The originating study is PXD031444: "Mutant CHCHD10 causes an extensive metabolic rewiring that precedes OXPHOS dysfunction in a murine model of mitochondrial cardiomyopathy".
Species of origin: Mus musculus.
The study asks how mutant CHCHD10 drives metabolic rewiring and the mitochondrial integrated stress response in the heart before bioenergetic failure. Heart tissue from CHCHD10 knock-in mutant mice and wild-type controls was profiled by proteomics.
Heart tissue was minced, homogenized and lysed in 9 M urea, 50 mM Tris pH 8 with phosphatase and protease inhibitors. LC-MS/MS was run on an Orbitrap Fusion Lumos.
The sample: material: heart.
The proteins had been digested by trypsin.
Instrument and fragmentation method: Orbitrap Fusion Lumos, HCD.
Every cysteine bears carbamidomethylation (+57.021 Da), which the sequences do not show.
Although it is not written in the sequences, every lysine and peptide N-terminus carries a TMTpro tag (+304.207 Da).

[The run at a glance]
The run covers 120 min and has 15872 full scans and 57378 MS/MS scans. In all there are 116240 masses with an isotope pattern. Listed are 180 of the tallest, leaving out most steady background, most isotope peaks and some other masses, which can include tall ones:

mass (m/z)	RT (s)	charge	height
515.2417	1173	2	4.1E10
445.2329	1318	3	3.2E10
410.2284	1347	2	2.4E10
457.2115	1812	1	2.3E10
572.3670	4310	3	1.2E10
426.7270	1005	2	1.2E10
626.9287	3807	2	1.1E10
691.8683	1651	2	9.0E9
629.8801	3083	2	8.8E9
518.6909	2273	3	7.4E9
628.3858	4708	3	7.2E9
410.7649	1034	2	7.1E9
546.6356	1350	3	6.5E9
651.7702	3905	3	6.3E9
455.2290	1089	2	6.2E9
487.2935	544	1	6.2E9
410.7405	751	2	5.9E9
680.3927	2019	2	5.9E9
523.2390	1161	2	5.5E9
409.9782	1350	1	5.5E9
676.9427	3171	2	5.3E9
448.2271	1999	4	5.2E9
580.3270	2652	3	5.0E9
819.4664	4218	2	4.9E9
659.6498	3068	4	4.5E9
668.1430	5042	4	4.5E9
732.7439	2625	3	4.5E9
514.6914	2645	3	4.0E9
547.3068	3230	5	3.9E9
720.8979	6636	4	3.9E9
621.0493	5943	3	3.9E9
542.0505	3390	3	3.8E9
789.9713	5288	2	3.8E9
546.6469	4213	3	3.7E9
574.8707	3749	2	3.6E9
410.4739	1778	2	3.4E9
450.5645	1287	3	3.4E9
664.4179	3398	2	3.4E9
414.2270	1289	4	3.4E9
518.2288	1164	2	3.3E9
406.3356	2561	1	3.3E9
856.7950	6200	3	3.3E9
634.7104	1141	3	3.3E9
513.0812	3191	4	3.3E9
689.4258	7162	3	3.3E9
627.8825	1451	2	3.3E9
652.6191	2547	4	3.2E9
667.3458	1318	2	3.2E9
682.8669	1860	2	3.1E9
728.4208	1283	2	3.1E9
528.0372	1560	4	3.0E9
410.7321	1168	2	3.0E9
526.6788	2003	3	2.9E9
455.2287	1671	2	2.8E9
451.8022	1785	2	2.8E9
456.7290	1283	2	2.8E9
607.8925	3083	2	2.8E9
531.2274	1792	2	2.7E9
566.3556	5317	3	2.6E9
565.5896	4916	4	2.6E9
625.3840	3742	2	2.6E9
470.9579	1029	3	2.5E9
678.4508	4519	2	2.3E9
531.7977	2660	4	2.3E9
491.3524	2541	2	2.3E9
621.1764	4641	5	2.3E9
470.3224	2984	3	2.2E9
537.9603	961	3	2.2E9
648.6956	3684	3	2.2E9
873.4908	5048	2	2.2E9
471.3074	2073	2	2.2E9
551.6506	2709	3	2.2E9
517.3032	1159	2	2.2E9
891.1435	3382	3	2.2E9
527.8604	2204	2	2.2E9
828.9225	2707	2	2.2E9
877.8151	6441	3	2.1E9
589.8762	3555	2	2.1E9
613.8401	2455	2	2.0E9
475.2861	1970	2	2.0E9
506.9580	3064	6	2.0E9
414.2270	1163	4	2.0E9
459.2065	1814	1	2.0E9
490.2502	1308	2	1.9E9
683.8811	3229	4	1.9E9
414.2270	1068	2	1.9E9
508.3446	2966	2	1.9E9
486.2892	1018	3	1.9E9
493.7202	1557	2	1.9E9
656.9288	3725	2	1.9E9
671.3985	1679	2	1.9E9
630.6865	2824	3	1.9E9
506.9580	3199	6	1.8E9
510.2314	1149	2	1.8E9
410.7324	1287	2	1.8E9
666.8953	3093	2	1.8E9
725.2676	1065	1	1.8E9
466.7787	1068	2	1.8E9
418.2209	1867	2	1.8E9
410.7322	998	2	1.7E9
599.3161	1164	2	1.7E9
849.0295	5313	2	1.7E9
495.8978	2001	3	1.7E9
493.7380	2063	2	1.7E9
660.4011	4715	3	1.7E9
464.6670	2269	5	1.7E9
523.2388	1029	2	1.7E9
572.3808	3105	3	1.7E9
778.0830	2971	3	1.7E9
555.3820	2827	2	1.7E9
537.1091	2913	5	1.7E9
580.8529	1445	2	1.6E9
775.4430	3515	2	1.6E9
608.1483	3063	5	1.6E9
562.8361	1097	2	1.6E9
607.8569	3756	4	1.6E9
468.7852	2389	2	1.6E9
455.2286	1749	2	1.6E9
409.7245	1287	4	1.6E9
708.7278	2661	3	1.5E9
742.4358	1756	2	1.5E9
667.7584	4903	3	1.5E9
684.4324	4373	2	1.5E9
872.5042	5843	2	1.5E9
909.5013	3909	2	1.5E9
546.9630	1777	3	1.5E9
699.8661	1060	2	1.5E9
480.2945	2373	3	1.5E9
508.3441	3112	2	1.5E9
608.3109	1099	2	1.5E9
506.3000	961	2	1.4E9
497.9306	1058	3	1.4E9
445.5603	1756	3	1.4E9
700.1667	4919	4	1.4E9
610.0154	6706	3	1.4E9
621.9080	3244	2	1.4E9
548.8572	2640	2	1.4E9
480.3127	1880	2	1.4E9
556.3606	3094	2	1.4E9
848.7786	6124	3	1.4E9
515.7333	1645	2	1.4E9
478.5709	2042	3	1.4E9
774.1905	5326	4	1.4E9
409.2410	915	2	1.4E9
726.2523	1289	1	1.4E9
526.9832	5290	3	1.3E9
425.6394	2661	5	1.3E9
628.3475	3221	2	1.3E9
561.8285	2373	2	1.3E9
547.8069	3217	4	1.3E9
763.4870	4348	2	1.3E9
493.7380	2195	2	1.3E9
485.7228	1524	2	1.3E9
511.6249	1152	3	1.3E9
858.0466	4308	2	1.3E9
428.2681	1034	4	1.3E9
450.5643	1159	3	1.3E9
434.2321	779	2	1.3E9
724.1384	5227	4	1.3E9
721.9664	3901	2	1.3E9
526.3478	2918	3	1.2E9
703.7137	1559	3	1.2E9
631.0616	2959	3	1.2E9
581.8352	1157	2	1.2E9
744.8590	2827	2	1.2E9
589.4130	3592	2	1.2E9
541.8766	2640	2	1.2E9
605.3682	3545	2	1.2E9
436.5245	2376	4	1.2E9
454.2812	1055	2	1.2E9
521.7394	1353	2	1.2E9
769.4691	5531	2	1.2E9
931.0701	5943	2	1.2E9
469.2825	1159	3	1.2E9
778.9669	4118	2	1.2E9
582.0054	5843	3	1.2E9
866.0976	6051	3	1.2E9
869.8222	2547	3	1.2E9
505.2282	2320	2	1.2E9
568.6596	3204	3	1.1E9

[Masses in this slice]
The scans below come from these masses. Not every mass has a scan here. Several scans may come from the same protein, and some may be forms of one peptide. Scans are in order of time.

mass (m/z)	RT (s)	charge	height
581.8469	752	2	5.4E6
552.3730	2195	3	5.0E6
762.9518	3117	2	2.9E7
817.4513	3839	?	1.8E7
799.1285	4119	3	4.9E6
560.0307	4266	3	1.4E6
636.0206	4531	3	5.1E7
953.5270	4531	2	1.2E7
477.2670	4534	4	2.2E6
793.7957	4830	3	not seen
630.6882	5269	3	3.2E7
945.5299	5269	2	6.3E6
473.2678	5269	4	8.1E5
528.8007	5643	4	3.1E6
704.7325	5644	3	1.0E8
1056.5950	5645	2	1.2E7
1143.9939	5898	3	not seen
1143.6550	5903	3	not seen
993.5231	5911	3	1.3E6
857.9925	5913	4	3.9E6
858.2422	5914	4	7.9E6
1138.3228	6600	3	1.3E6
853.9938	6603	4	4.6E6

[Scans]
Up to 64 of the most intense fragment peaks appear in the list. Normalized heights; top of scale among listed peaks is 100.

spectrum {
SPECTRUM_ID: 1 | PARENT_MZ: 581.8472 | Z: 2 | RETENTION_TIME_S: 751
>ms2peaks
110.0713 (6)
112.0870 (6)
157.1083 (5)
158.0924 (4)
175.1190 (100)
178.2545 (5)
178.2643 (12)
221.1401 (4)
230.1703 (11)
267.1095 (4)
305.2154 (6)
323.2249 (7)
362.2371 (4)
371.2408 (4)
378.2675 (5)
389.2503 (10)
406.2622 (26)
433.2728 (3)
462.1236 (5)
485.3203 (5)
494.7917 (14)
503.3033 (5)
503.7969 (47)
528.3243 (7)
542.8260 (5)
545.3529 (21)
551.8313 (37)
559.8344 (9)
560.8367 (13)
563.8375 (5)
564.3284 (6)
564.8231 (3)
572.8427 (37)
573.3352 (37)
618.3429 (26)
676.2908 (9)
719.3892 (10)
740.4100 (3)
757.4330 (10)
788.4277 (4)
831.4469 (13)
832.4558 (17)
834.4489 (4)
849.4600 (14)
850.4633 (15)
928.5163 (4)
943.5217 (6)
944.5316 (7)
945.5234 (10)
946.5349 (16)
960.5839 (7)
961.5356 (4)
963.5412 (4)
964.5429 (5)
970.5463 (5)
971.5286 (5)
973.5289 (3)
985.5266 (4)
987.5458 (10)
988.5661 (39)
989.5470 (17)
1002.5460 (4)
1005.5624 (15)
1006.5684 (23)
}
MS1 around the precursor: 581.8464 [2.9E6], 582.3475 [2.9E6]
Marked peaks: y1 175.1190; y4 545.3529; y6 757.4330; b1 406.2622; b3 618.3429; b4 719.3892; b6 988.5661; b6 2+ 494.7917; y1-H2O 157.1083; y1-NH3 158.0924; y4-NH3 528.3243; y6-NH3 740.4100; a1 378.2675; a6 960.5839; parent-H2O 2+ 572.8427; parent-NH3 2+ 573.3352; int(TIR) 371.2408; immonium R-NH3 112.0870; intact tag 305.2154
Proposed sequence: TPDTIRR, low
Source protein: Clathrin heavy chain 1 (Cltc, Q68FD5), if the peptide is right

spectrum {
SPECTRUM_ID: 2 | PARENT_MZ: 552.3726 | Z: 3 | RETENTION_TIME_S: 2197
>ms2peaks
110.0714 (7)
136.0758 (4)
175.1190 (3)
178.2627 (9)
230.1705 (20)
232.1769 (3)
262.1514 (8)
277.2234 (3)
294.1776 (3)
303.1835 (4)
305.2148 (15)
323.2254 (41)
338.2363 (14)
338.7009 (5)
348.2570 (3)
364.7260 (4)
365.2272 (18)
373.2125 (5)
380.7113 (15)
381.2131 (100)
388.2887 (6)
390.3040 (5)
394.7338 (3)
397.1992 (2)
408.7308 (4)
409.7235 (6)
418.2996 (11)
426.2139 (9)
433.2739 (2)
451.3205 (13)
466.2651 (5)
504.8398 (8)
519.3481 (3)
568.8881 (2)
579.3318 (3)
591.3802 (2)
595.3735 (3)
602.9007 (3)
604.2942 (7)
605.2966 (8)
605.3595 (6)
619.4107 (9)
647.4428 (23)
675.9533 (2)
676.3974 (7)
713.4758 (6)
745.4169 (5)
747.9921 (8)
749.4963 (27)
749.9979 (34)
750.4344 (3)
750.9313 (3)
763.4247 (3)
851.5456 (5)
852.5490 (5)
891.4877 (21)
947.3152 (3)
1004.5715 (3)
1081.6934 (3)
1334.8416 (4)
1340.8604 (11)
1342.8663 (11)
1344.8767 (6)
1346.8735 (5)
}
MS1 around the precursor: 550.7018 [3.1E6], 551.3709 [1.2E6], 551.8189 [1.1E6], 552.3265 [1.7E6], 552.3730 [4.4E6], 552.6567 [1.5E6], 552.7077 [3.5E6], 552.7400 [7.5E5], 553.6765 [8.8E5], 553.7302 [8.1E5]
Marked peaks: y1 451.3205; y3 647.4428; y5 2+ 568.8881; y6 2+ 619.4107; b1 418.2996; b2 519.3481; b4 2+ 504.8398; b6 2+ 602.9007; a1 390.3040; intact tag 305.2148
Proposed sequence: ITGKPVK, fairly high
Source protein: Pigment epithelium-derived factor (Serpinf1, P97298)

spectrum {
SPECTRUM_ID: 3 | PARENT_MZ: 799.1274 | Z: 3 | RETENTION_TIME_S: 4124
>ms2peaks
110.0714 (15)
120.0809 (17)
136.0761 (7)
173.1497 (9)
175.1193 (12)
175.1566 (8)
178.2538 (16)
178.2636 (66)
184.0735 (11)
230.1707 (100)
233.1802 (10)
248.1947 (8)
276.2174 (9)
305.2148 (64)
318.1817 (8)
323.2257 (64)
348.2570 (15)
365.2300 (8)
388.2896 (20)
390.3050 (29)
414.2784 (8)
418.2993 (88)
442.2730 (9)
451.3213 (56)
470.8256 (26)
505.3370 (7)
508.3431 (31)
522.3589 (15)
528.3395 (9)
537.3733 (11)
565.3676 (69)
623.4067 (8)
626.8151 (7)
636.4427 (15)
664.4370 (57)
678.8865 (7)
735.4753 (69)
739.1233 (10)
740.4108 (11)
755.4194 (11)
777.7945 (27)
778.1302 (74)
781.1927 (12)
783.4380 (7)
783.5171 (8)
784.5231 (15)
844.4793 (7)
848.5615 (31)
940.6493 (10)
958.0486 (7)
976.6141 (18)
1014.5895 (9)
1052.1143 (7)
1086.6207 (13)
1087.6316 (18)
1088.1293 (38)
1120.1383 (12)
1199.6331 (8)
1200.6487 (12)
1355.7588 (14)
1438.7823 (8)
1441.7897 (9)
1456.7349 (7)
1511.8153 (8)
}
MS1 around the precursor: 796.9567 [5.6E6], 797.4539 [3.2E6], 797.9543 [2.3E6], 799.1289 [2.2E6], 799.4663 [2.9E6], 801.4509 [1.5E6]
Marked peaks: y1 451.3213; y2 508.3431; y3 940.6493; y3 2+ 470.8256; y4 2+ 528.3395; b1 418.2993; b2 565.3676; b3 664.4370; b4 735.4753; b5 848.5615; b6 976.6141; y7-CH4SO 1355.7588; a1 390.3050; a2 537.3733; a3 636.4427; parent-CH4SO 3+ 777.7945; int(FVA) 318.1817; immonium F 120.0809; intact tag 305.2148
Proposed sequence: LFVALQGCM[+15.9949]DKGK, high
Source protein: Very long-chain specific acyl-CoA dehydrogenase, mitochondrial (Acadvl, P50544)

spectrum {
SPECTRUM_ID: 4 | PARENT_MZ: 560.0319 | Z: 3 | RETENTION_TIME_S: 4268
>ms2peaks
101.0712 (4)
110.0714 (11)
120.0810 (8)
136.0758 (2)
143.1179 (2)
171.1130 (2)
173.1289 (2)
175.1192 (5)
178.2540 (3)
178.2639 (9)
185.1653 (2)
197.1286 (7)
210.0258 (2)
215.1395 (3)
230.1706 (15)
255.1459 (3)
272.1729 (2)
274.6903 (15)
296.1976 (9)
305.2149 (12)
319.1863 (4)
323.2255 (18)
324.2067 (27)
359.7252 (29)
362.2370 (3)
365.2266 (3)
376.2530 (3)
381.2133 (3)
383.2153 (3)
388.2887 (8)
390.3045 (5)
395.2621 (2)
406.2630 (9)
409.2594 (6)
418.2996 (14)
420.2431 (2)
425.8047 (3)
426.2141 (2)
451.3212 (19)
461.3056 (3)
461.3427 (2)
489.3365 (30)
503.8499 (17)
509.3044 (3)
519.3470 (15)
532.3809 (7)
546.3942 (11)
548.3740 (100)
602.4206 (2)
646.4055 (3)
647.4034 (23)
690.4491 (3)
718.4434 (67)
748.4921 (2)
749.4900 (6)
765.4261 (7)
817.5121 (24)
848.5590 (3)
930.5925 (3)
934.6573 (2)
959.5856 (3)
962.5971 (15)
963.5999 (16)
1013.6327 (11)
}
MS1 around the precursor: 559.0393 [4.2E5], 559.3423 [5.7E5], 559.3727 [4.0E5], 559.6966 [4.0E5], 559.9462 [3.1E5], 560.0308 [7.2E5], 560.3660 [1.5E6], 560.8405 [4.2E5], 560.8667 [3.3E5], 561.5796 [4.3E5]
Marked peaks: y1 451.3212; y2 548.3740; y2 2+ 274.6903; y4 748.4921; b1 406.2630; b2 519.3470; b3 647.4034; b4 718.4434; b5 817.5121; b6 930.5925; b7-H2O 1013.6327; a4 690.4491; int(AV-CO) 143.1179; int(AV) 171.1130; int(VP) 197.1286; int(LT) 215.1395; immonium Q 101.0712; intact tag 305.2149
Proposed sequence: TIQAVLTVPK, high
Source protein: Pigment epithelium-derived factor (Serpinf1, P97298)

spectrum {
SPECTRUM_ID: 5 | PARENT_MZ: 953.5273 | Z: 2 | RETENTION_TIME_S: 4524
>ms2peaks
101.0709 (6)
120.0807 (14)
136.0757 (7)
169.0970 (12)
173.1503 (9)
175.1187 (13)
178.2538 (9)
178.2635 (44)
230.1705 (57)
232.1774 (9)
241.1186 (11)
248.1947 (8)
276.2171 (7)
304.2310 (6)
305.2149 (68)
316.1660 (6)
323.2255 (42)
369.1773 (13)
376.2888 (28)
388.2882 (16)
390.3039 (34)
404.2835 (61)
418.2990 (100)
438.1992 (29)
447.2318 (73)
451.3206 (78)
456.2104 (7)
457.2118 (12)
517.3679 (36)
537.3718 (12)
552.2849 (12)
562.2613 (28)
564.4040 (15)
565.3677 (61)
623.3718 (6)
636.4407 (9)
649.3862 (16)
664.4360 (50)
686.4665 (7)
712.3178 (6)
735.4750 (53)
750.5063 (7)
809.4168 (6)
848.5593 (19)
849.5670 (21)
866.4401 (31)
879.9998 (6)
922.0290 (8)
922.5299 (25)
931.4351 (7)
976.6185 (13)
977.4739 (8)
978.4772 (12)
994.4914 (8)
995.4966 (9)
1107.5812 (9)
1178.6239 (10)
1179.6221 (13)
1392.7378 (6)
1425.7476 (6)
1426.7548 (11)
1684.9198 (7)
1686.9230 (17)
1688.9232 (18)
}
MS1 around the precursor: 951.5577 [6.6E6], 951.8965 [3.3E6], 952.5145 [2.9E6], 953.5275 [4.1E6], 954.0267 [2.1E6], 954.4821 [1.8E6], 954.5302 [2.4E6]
Relative to scan 3, the neutral mass is about 489.32 Da lighter. Recurring here: that scan's b1, b2, b3, b4, b5, b6 and y1.
Marked peaks: y1 451.3206; b1 418.2990; b2 565.3677; b3 664.4360; b4 735.4750; b5 848.5593; b6 976.6185; y3-CH4SO 649.3862; y4-CH4SO 809.4168; y5-CH4SO 866.4401; y5-NH3 2+ 457.2118; y6-CH4SO 994.4914; y7-CH4SO 1107.5812; y8-CH4SO 1178.6239; a1 390.3039; a2 537.3718; a3 636.4407; immonium Q 101.0709; immonium F 120.0807; intact tag 305.2149; y6-CH4SO isotope 995.4966; y8-CH4SO isotope 1179.6221
Proposed sequence: LFVALQGCM[+15.9949]DK, high
Source protein: Very long-chain specific acyl-CoA dehydrogenase, mitochondrial (Acadvl, P50544)

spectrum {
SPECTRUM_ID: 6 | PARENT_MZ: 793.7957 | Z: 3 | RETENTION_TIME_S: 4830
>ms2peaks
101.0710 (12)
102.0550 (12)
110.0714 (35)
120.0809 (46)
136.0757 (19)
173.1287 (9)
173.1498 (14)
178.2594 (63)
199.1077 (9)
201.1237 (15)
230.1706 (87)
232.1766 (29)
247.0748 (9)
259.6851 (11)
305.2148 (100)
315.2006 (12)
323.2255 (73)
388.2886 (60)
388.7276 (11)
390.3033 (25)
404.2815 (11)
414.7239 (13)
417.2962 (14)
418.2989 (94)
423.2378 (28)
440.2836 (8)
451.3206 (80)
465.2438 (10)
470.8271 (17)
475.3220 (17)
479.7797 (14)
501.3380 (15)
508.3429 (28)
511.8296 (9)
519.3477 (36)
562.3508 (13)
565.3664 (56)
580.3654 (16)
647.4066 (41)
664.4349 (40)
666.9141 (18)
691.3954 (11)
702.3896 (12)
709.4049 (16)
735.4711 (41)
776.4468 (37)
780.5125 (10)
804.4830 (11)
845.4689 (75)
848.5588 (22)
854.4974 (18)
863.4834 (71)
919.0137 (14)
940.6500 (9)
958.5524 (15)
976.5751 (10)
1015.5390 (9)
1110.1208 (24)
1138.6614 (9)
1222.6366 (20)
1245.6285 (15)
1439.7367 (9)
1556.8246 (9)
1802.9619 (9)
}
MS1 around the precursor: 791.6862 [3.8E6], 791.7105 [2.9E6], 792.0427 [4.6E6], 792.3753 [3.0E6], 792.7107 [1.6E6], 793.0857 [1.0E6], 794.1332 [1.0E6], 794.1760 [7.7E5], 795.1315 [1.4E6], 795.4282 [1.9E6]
Against scan 3, this peptide measures about 16.00 Da lighter. Shared peaks include scan 3's b2, b3, b4, b5, y1, y2, y3 and y3 2+.
Marked peaks: y1 451.3206; y2 508.3429; y3 940.6500; y3 2+ 470.8271; y7 2+ 702.3896; b1 418.2989; b2 565.3664; b3 664.4349; b4 735.4711; b5 848.5588; b10 1439.7367; a1 390.3033; immonium Q 101.0710; immonium F 120.0809; intact tag 305.2148
Proposed sequence: LFVALQGCMDKGK, high
Source protein: Very long-chain specific acyl-CoA dehydrogenase, mitochondrial (Acadvl, P50544)

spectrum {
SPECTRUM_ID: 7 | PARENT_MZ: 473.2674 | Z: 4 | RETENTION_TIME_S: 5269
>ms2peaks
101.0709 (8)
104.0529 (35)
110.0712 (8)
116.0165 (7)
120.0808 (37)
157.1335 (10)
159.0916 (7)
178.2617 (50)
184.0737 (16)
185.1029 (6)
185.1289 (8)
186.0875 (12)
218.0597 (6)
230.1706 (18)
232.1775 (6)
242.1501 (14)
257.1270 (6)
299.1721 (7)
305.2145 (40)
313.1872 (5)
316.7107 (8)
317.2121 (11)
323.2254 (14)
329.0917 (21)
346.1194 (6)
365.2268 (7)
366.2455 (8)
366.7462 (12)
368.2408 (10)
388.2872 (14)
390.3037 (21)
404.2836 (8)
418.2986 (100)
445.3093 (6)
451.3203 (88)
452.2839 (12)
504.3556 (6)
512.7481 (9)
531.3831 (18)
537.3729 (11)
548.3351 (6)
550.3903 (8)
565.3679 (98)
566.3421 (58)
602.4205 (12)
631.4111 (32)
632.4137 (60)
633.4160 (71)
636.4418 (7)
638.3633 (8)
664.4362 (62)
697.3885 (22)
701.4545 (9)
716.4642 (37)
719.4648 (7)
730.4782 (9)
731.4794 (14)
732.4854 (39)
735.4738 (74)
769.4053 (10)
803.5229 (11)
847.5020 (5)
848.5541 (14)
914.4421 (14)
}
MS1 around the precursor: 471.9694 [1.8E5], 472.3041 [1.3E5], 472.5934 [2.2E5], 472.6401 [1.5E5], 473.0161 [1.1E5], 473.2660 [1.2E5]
Compared with scan 5, the neutral mass is about 16.00 Da lighter. Recurring here: scan 5's b1, b2, b3, b4, b5 and y1.
Marked peaks: y1 451.3203; y2 566.3421; y3 697.3885; y5 914.4421; b1 418.2986; b2 565.3679; b3 664.4362; b4 735.4738; b5 848.5541; y2-H2O 548.3351; y6-H2O 2+ 512.7481; a1 390.3037; a2 537.3729; a3 636.4418; int(AL-CO) 157.1335; int(AL) 185.1289; int(QG) 186.0875; int(GC) 218.0597; int(LQ) 242.1501; int(LQG) 299.1721; int(ALQ) 313.1872; int(QGC) 346.1194; immonium Q 101.0709; immonium M 104.0529; immonium F 120.0808; intact tag 305.2145
Proposed sequence: LFVALQGCMDK, high
Source protein: Very long-chain specific acyl-CoA dehydrogenase, mitochondrial (Acadvl, P50544)

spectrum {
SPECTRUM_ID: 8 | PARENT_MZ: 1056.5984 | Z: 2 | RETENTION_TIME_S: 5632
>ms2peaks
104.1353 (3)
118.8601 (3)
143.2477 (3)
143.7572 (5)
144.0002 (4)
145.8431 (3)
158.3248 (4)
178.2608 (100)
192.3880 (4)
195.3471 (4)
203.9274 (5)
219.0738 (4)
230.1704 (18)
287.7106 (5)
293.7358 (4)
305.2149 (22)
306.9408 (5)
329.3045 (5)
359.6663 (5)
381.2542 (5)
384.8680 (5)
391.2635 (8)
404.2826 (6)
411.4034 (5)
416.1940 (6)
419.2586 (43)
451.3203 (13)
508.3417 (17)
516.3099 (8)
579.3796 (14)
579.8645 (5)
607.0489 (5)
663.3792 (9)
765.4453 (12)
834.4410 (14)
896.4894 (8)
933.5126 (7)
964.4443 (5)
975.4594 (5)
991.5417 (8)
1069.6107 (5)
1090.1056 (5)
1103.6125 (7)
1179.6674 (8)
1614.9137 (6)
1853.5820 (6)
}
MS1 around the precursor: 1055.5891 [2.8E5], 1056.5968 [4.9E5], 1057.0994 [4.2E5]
Marked peaks: y1 451.3203; y2 508.3417; y3 579.3796; y5 765.4453; y6 896.4894; y9 1179.6674; b1 419.2586; b2 516.3099; b3 663.3792; b5 834.4410; b6 933.5126; b8 1103.6125; a1 391.2635; int(PFGN) 416.1940; intact tag 305.2149
Proposed sequence: NPFGNVGLLMGEAGK, high
Source protein: Very long-chain specific acyl-CoA dehydrogenase, mitochondrial (Acadvl, P50544)

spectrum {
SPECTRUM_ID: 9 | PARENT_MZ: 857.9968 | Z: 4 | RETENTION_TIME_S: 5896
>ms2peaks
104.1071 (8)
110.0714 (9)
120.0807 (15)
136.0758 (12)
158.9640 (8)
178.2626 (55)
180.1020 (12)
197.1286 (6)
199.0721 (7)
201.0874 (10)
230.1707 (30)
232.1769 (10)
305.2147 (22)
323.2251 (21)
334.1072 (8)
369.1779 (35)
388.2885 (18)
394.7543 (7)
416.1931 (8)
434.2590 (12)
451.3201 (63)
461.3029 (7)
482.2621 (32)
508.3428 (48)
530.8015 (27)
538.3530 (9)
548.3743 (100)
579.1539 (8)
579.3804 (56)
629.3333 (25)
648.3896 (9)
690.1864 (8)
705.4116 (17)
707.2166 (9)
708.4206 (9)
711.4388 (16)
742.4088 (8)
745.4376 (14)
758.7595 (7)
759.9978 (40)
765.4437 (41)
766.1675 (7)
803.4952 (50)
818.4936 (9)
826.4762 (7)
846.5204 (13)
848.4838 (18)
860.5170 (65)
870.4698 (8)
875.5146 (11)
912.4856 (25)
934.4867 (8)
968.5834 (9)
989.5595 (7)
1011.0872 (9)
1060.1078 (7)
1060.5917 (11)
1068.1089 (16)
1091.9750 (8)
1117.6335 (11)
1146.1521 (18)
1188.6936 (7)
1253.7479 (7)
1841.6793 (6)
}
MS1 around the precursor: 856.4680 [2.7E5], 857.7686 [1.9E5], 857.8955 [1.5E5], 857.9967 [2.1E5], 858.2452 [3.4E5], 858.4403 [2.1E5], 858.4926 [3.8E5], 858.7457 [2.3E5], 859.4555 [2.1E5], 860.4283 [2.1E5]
Relative to scan 8, this peptide measures about 1316.78 Da heavier. The peaks in common include that scan's y1, y2, y3 and y5.
Marked peaks: y1 451.3201; y2 508.3428; y3 579.3804; y4 708.4206; y5 765.4437; y6 912.4856; b1 434.2590; b3 648.3896; b4 705.4116; b5 818.4936; b6 875.5146; b7 989.5595; b8 1060.5917; b10 2+ 803.4952; b11 2+ 860.5170; b14 2+ 1011.0872; b15 2+ 1068.1089; b16 2+ 1117.6335; b17 2+ 1146.1521; y6-CH4SO 848.4838; int(EA) 201.0874; int(M[+15.9949]GE) 334.1072; int(NPFG) 416.1931; immonium F 120.0807; intact tag 305.2147
Proposed sequence: ELTGLGNALKNPFGNVGLLM[+15.9949]GEAGK, fairly high
Source protein: Very long-chain specific acyl-CoA dehydrogenase, mitochondrial (Acadvl, P50544)

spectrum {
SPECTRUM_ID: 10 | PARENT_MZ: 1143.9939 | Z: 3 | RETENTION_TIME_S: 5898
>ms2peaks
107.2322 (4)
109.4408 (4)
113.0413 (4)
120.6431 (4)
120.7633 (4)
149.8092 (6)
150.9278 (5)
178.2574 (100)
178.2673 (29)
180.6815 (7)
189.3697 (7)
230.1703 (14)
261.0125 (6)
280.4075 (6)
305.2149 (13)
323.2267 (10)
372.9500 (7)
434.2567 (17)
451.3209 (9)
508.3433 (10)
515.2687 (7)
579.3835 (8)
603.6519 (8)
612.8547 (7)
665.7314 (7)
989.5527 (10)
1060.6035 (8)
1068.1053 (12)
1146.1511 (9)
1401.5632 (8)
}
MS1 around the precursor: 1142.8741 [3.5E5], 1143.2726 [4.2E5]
Marked peaks: y1 451.3209; y2 508.3433; y3 579.3835; b1 434.2567; b7 989.5527; b8 1060.6035; b15 2+ 1068.1053; b17 2+ 1146.1511; intact tag 305.2149
Proposed sequence: ELTGLGNALKNPFGNVGLLM[+15.9949]GEAGK via the M+1 peak, fairly high
Source protein: Very long-chain specific acyl-CoA dehydrogenase, mitochondrial (Acadvl, P50544)

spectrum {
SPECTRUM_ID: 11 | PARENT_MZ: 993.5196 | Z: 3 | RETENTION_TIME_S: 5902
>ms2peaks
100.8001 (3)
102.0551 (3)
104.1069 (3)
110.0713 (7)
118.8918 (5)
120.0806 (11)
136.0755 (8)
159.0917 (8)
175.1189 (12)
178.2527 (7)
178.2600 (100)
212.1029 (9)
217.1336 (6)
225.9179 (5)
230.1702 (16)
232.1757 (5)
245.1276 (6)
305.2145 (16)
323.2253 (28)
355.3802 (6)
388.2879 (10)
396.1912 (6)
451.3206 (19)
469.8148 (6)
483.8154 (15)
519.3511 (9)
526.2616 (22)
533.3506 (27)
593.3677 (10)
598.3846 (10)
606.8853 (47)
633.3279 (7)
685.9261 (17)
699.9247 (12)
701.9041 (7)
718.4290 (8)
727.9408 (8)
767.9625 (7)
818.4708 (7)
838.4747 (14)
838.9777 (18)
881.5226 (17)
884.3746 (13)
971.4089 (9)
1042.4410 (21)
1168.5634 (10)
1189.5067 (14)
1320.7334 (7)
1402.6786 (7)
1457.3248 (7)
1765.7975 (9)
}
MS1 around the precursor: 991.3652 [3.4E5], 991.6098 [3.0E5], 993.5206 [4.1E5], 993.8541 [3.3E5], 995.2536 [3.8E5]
Marked peaks: y1 175.1189; y4 526.2616; y8 884.3746; y9 971.4089; y10 1042.4410; y11 1189.5067; y15 1765.7975; b4 2+ 483.8154; b5 2+ 533.3506; b6 2+ 606.8853; b7 2+ 699.9247; b9 2+ 838.4747; immonium E 102.0551; immonium F 120.0806; immonium Y 136.0755; immonium W 159.0917; intact tag 305.2145; b9 2+ isotope 838.9777
Proposed sequence: KGTAVFWYNLFASGEGDYSTR via the M+1 peak, high
Source protein: Prolyl 4-hydroxylase subunit alpha-1 (P4ha1, Q60715)

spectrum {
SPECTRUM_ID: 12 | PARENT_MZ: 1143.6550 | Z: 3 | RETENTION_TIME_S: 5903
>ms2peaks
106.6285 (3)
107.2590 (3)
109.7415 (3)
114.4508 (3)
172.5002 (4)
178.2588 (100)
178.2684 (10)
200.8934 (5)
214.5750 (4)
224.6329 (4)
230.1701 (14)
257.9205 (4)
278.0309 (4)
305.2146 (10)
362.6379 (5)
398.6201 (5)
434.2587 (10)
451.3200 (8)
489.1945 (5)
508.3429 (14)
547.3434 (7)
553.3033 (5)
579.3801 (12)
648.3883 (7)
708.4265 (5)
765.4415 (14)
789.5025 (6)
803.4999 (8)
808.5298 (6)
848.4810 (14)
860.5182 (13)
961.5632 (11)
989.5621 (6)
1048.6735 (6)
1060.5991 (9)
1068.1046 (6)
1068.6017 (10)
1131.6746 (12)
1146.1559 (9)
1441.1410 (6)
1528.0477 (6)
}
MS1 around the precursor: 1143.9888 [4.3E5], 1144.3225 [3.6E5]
The same neutral mass as scan 9, in a different charge state and at about the same time. Shared peaks include that scan's b11 2+, b15 2+, b17 2+, y1, y2, y3, y4 and y5.
Marked peaks: y1 451.3200; y2 508.3429; y3 579.3801; y4 708.4265; y5 765.4415; b1 434.2587; b2 547.3434; b3 648.3883; b7 989.5621; b8 1060.5991; b10 2+ 803.4999; b11 2+ 860.5182; b15 2+ 1068.1046; b17 2+ 1146.1559; y6-CH4SO 848.4810; y9-CH4SO 1131.6746; a7 961.5632; intact tag 305.2146; b15 2+ isotope 1068.6017
Proposed sequence: ELTGLGNALKNPFGNVGLLM[+15.9949]GEAGK, high
Source protein: Very long-chain specific acyl-CoA dehydrogenase, mitochondrial (Acadvl, P50544)

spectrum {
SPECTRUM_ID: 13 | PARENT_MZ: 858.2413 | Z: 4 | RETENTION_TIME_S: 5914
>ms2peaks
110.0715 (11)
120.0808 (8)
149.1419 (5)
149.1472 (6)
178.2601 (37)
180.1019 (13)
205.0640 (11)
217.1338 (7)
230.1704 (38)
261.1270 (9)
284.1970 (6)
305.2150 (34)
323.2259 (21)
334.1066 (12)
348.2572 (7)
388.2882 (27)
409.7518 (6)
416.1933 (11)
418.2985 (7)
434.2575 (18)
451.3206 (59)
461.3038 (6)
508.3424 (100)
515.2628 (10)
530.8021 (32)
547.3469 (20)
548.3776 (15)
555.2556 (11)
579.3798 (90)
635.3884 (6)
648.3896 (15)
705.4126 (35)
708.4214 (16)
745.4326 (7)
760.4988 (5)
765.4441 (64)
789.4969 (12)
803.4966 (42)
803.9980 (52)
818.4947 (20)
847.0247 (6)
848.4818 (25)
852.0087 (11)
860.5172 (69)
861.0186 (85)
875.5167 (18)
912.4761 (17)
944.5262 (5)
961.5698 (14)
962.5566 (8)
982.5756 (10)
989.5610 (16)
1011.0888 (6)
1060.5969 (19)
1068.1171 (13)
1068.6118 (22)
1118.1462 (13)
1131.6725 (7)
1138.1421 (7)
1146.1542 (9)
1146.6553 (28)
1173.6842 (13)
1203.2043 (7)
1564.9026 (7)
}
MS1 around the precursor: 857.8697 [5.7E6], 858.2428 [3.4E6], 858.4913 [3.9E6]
Marked peaks: y1 451.3206; y2 508.3424; y3 579.3798; y4 708.4214; y5 765.4441; y6 912.4761; b1 434.2575; b2 547.3469; b3 648.3896; b4 705.4126; b5 818.4947; b6 875.5167; b7 989.5610; b8 1060.5969; b9 1173.6842; b10 2+ 803.4966; b11 2+ 860.5172; b13 2+ 982.5756; b14 2+ 1011.0888; b15 2+ 1068.1171; b17 2+ 1146.1542; y6-CH4SO 848.4818; y9-CH4SO 1131.6725; b11-NH3 2+ 852.0087; a7 961.5698; int(M[+15.9949]G) 205.0640; int(LM[+15.9949]) 261.1270; int(GLL) 284.1970; int(M[+15.9949]GE) 334.1066; int(NPFG) 416.1933; int(PFGNV) 515.2628; immonium F 120.0808; intact tag 305.2150; b10 2+ isotope 803.9980; b11 2+ isotope 861.0186; b15 2+ isotope 1068.6118; b17 2+ isotope 1146.6553
Proposed sequence: ELTGLGNALKNPFGNVGLLM[+15.9949]GEAGK via the M+1 peak, medium; or ELTGLGNALKNPFGN[+0.9840]VGLLM[+15.9949]GEAGK, very low
A deamidated peptide is hard to tell from a heavier isotope of the unmodified one.
Source protein: Very long-chain specific acyl-CoA dehydrogenase, mitochondrial (Acadvl, P50544)

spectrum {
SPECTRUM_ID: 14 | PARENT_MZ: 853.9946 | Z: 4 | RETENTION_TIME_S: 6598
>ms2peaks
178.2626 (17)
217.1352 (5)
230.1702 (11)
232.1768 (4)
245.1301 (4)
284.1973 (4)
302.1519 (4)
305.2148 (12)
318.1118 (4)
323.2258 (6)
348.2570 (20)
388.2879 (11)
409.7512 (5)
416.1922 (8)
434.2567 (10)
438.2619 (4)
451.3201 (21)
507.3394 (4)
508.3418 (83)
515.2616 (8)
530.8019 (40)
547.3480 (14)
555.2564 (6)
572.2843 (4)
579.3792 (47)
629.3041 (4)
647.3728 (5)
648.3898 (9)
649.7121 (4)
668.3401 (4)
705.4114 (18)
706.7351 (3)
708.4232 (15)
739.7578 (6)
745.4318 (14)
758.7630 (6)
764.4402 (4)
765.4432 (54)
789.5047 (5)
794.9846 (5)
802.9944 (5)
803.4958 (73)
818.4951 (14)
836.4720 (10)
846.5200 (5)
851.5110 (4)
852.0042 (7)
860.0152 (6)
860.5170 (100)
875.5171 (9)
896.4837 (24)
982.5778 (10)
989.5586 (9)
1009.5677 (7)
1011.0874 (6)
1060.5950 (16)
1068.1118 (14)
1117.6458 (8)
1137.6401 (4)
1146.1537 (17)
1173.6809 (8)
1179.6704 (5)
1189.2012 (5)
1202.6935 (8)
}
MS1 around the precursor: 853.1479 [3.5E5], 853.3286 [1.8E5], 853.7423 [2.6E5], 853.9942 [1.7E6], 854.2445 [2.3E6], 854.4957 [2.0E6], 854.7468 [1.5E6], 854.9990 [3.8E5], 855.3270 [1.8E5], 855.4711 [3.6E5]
Against scan 12, the neutral mass is about 15.99 Da lighter. Shared peaks include scan 12's b11 2+, b15 2+, b17 2+, y1, y2, y3, y4 and y5.
Marked peaks: y1 451.3201; y2 508.3418; y3 579.3792; y4 708.4232; y5 765.4432; y6 896.4837; y7 1009.5677; y9 1179.6704; b1 434.2567; b3 648.3898; b4 705.4114; b5 818.4951; b6 875.5171; b7 989.5586; b8 1060.5950; b9 1173.6809; b10 2+ 803.4958; b11 2+ 860.5170; b13 2+ 982.5778; b14 2+ 1011.0874; b15 2+ 1068.1118; b16 2+ 1117.6458; b17 2+ 1146.1537; b18 2+ 1202.6935; b10-NH3 2+ 794.9846; b11-H2O 2+ 851.5110; b11-NH3 2+ 852.0042; b17-NH3 2+ 1137.6401; int(PF-CO) 217.1352; int(PF) 245.1301; int(GLL) 284.1973; int(PFG) 302.1519; int(MGE) 318.1118; int(NPFG) 416.1922; int(PFGNV) 515.2616; int(PFGNVG) 572.2843; intact tag 305.2148
Proposed sequence: ELTGLGNALKNPFGNVGLLMGEAGK, high
Source protein: Very long-chain specific acyl-CoA dehydrogenase, mitochondrial (Acadvl, P50544)

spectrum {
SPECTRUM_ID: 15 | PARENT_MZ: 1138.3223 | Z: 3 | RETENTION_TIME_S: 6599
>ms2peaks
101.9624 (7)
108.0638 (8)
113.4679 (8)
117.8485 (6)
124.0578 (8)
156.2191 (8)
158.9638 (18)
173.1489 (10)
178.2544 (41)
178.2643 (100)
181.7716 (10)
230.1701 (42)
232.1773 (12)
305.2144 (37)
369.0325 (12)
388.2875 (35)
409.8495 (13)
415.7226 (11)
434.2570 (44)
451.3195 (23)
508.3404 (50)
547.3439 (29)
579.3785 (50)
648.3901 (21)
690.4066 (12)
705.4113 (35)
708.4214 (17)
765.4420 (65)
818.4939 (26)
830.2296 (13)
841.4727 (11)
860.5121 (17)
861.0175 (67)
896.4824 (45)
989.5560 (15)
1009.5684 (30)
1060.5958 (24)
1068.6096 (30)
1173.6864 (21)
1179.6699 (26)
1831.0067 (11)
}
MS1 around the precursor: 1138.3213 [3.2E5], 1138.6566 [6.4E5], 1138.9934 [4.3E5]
Same neutral mass as scan 14, in a different charge state and at about the same time. Recurring here: scan 14's y1, y2, y3, y4, y5, y6, y7 and y9.
Marked peaks: y1 451.3195; y2 508.3404; y3 579.3785; y4 708.4214; y5 765.4420; y6 896.4824; y7 1009.5684; y9 1179.6699; b1 434.2570; b2 547.3439; b3 648.3901; b4 705.4113; b5 818.4939; b7 989.5560; b8 1060.5958; b9 1173.6864; b11 2+ 860.5121; y4-H2O 690.4066; intact tag 305.2144
Proposed sequence: ELTGLGNALKNPFGNVGLLMGEAGK, high
Source protein: Very long-chain specific acyl-CoA dehydrogenase, mitochondrial (Acadvl, P50544)

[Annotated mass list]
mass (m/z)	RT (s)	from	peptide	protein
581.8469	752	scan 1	TPDTIRR (uncertain)	Cltc, if the peptide is right
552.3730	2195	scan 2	ITGKPVK	Serpinf1
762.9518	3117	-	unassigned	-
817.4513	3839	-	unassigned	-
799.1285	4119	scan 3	LFVALQGCM[+15.9949]DKGK	Acadvl
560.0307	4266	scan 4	TIQAVLTVPK	Serpinf1
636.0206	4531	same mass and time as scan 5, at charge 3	LFVALQGCM[+15.9949]DK	Acadvl
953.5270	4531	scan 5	LFVALQGCM[+15.9949]DK	Acadvl
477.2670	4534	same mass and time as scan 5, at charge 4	LFVALQGCM[+15.9949]DK	Acadvl
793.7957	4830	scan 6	LFVALQGCMDKGK	Acadvl
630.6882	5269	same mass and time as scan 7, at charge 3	LFVALQGCMDK	Acadvl
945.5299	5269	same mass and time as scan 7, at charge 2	LFVALQGCMDK	Acadvl
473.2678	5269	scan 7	LFVALQGCMDK	Acadvl
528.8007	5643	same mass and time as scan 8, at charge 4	NPFGNVGLLMGEAGK	Acadvl
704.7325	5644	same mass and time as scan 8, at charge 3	NPFGNVGLLMGEAGK	Acadvl
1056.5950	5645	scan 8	NPFGNVGLLMGEAGK	Acadvl
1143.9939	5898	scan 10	ELTGLGNALKNPFGNVGLLM[+15.9949]GEAGK via the M+1 peak	Acadvl
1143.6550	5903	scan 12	ELTGLGNALKNPFGNVGLLM[+15.9949]GEAGK	Acadvl
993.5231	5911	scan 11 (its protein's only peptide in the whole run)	KGTAVFWYNLFASGEGDYSTR via the M+1 peak	P4ha1 (rests on one peptide)
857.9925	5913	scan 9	ELTGLGNALKNPFGNVGLLM[+15.9949]GEAGK	Acadvl
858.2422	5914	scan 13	ELTGLGNALKNPFGNVGLLM[+15.9949]GEAGK via the M+1 peak (uncertain)	Acadvl
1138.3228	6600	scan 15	ELTGLGNALKNPFGNVGLLMGEAGK	Acadvl
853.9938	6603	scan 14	ELTGLGNALKNPFGNVGLLMGEAGK	Acadvl

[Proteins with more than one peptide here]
- Scans 2 and 4: 2 peptides of Pigment epithelium-derived factor (Serpinf1, P97298). These scans cover residues 306-315 and 345-351 of its 417 residues.
- Scans 3, 5, 6, 7, 8, 9, 10, 12, 13, 14 and 15: 4 peptides of Very long-chain specific acyl-CoA dehydrogenase, mitochondrial (Acadvl, P50544). These scans cover residues 471-508 of its 656 residues.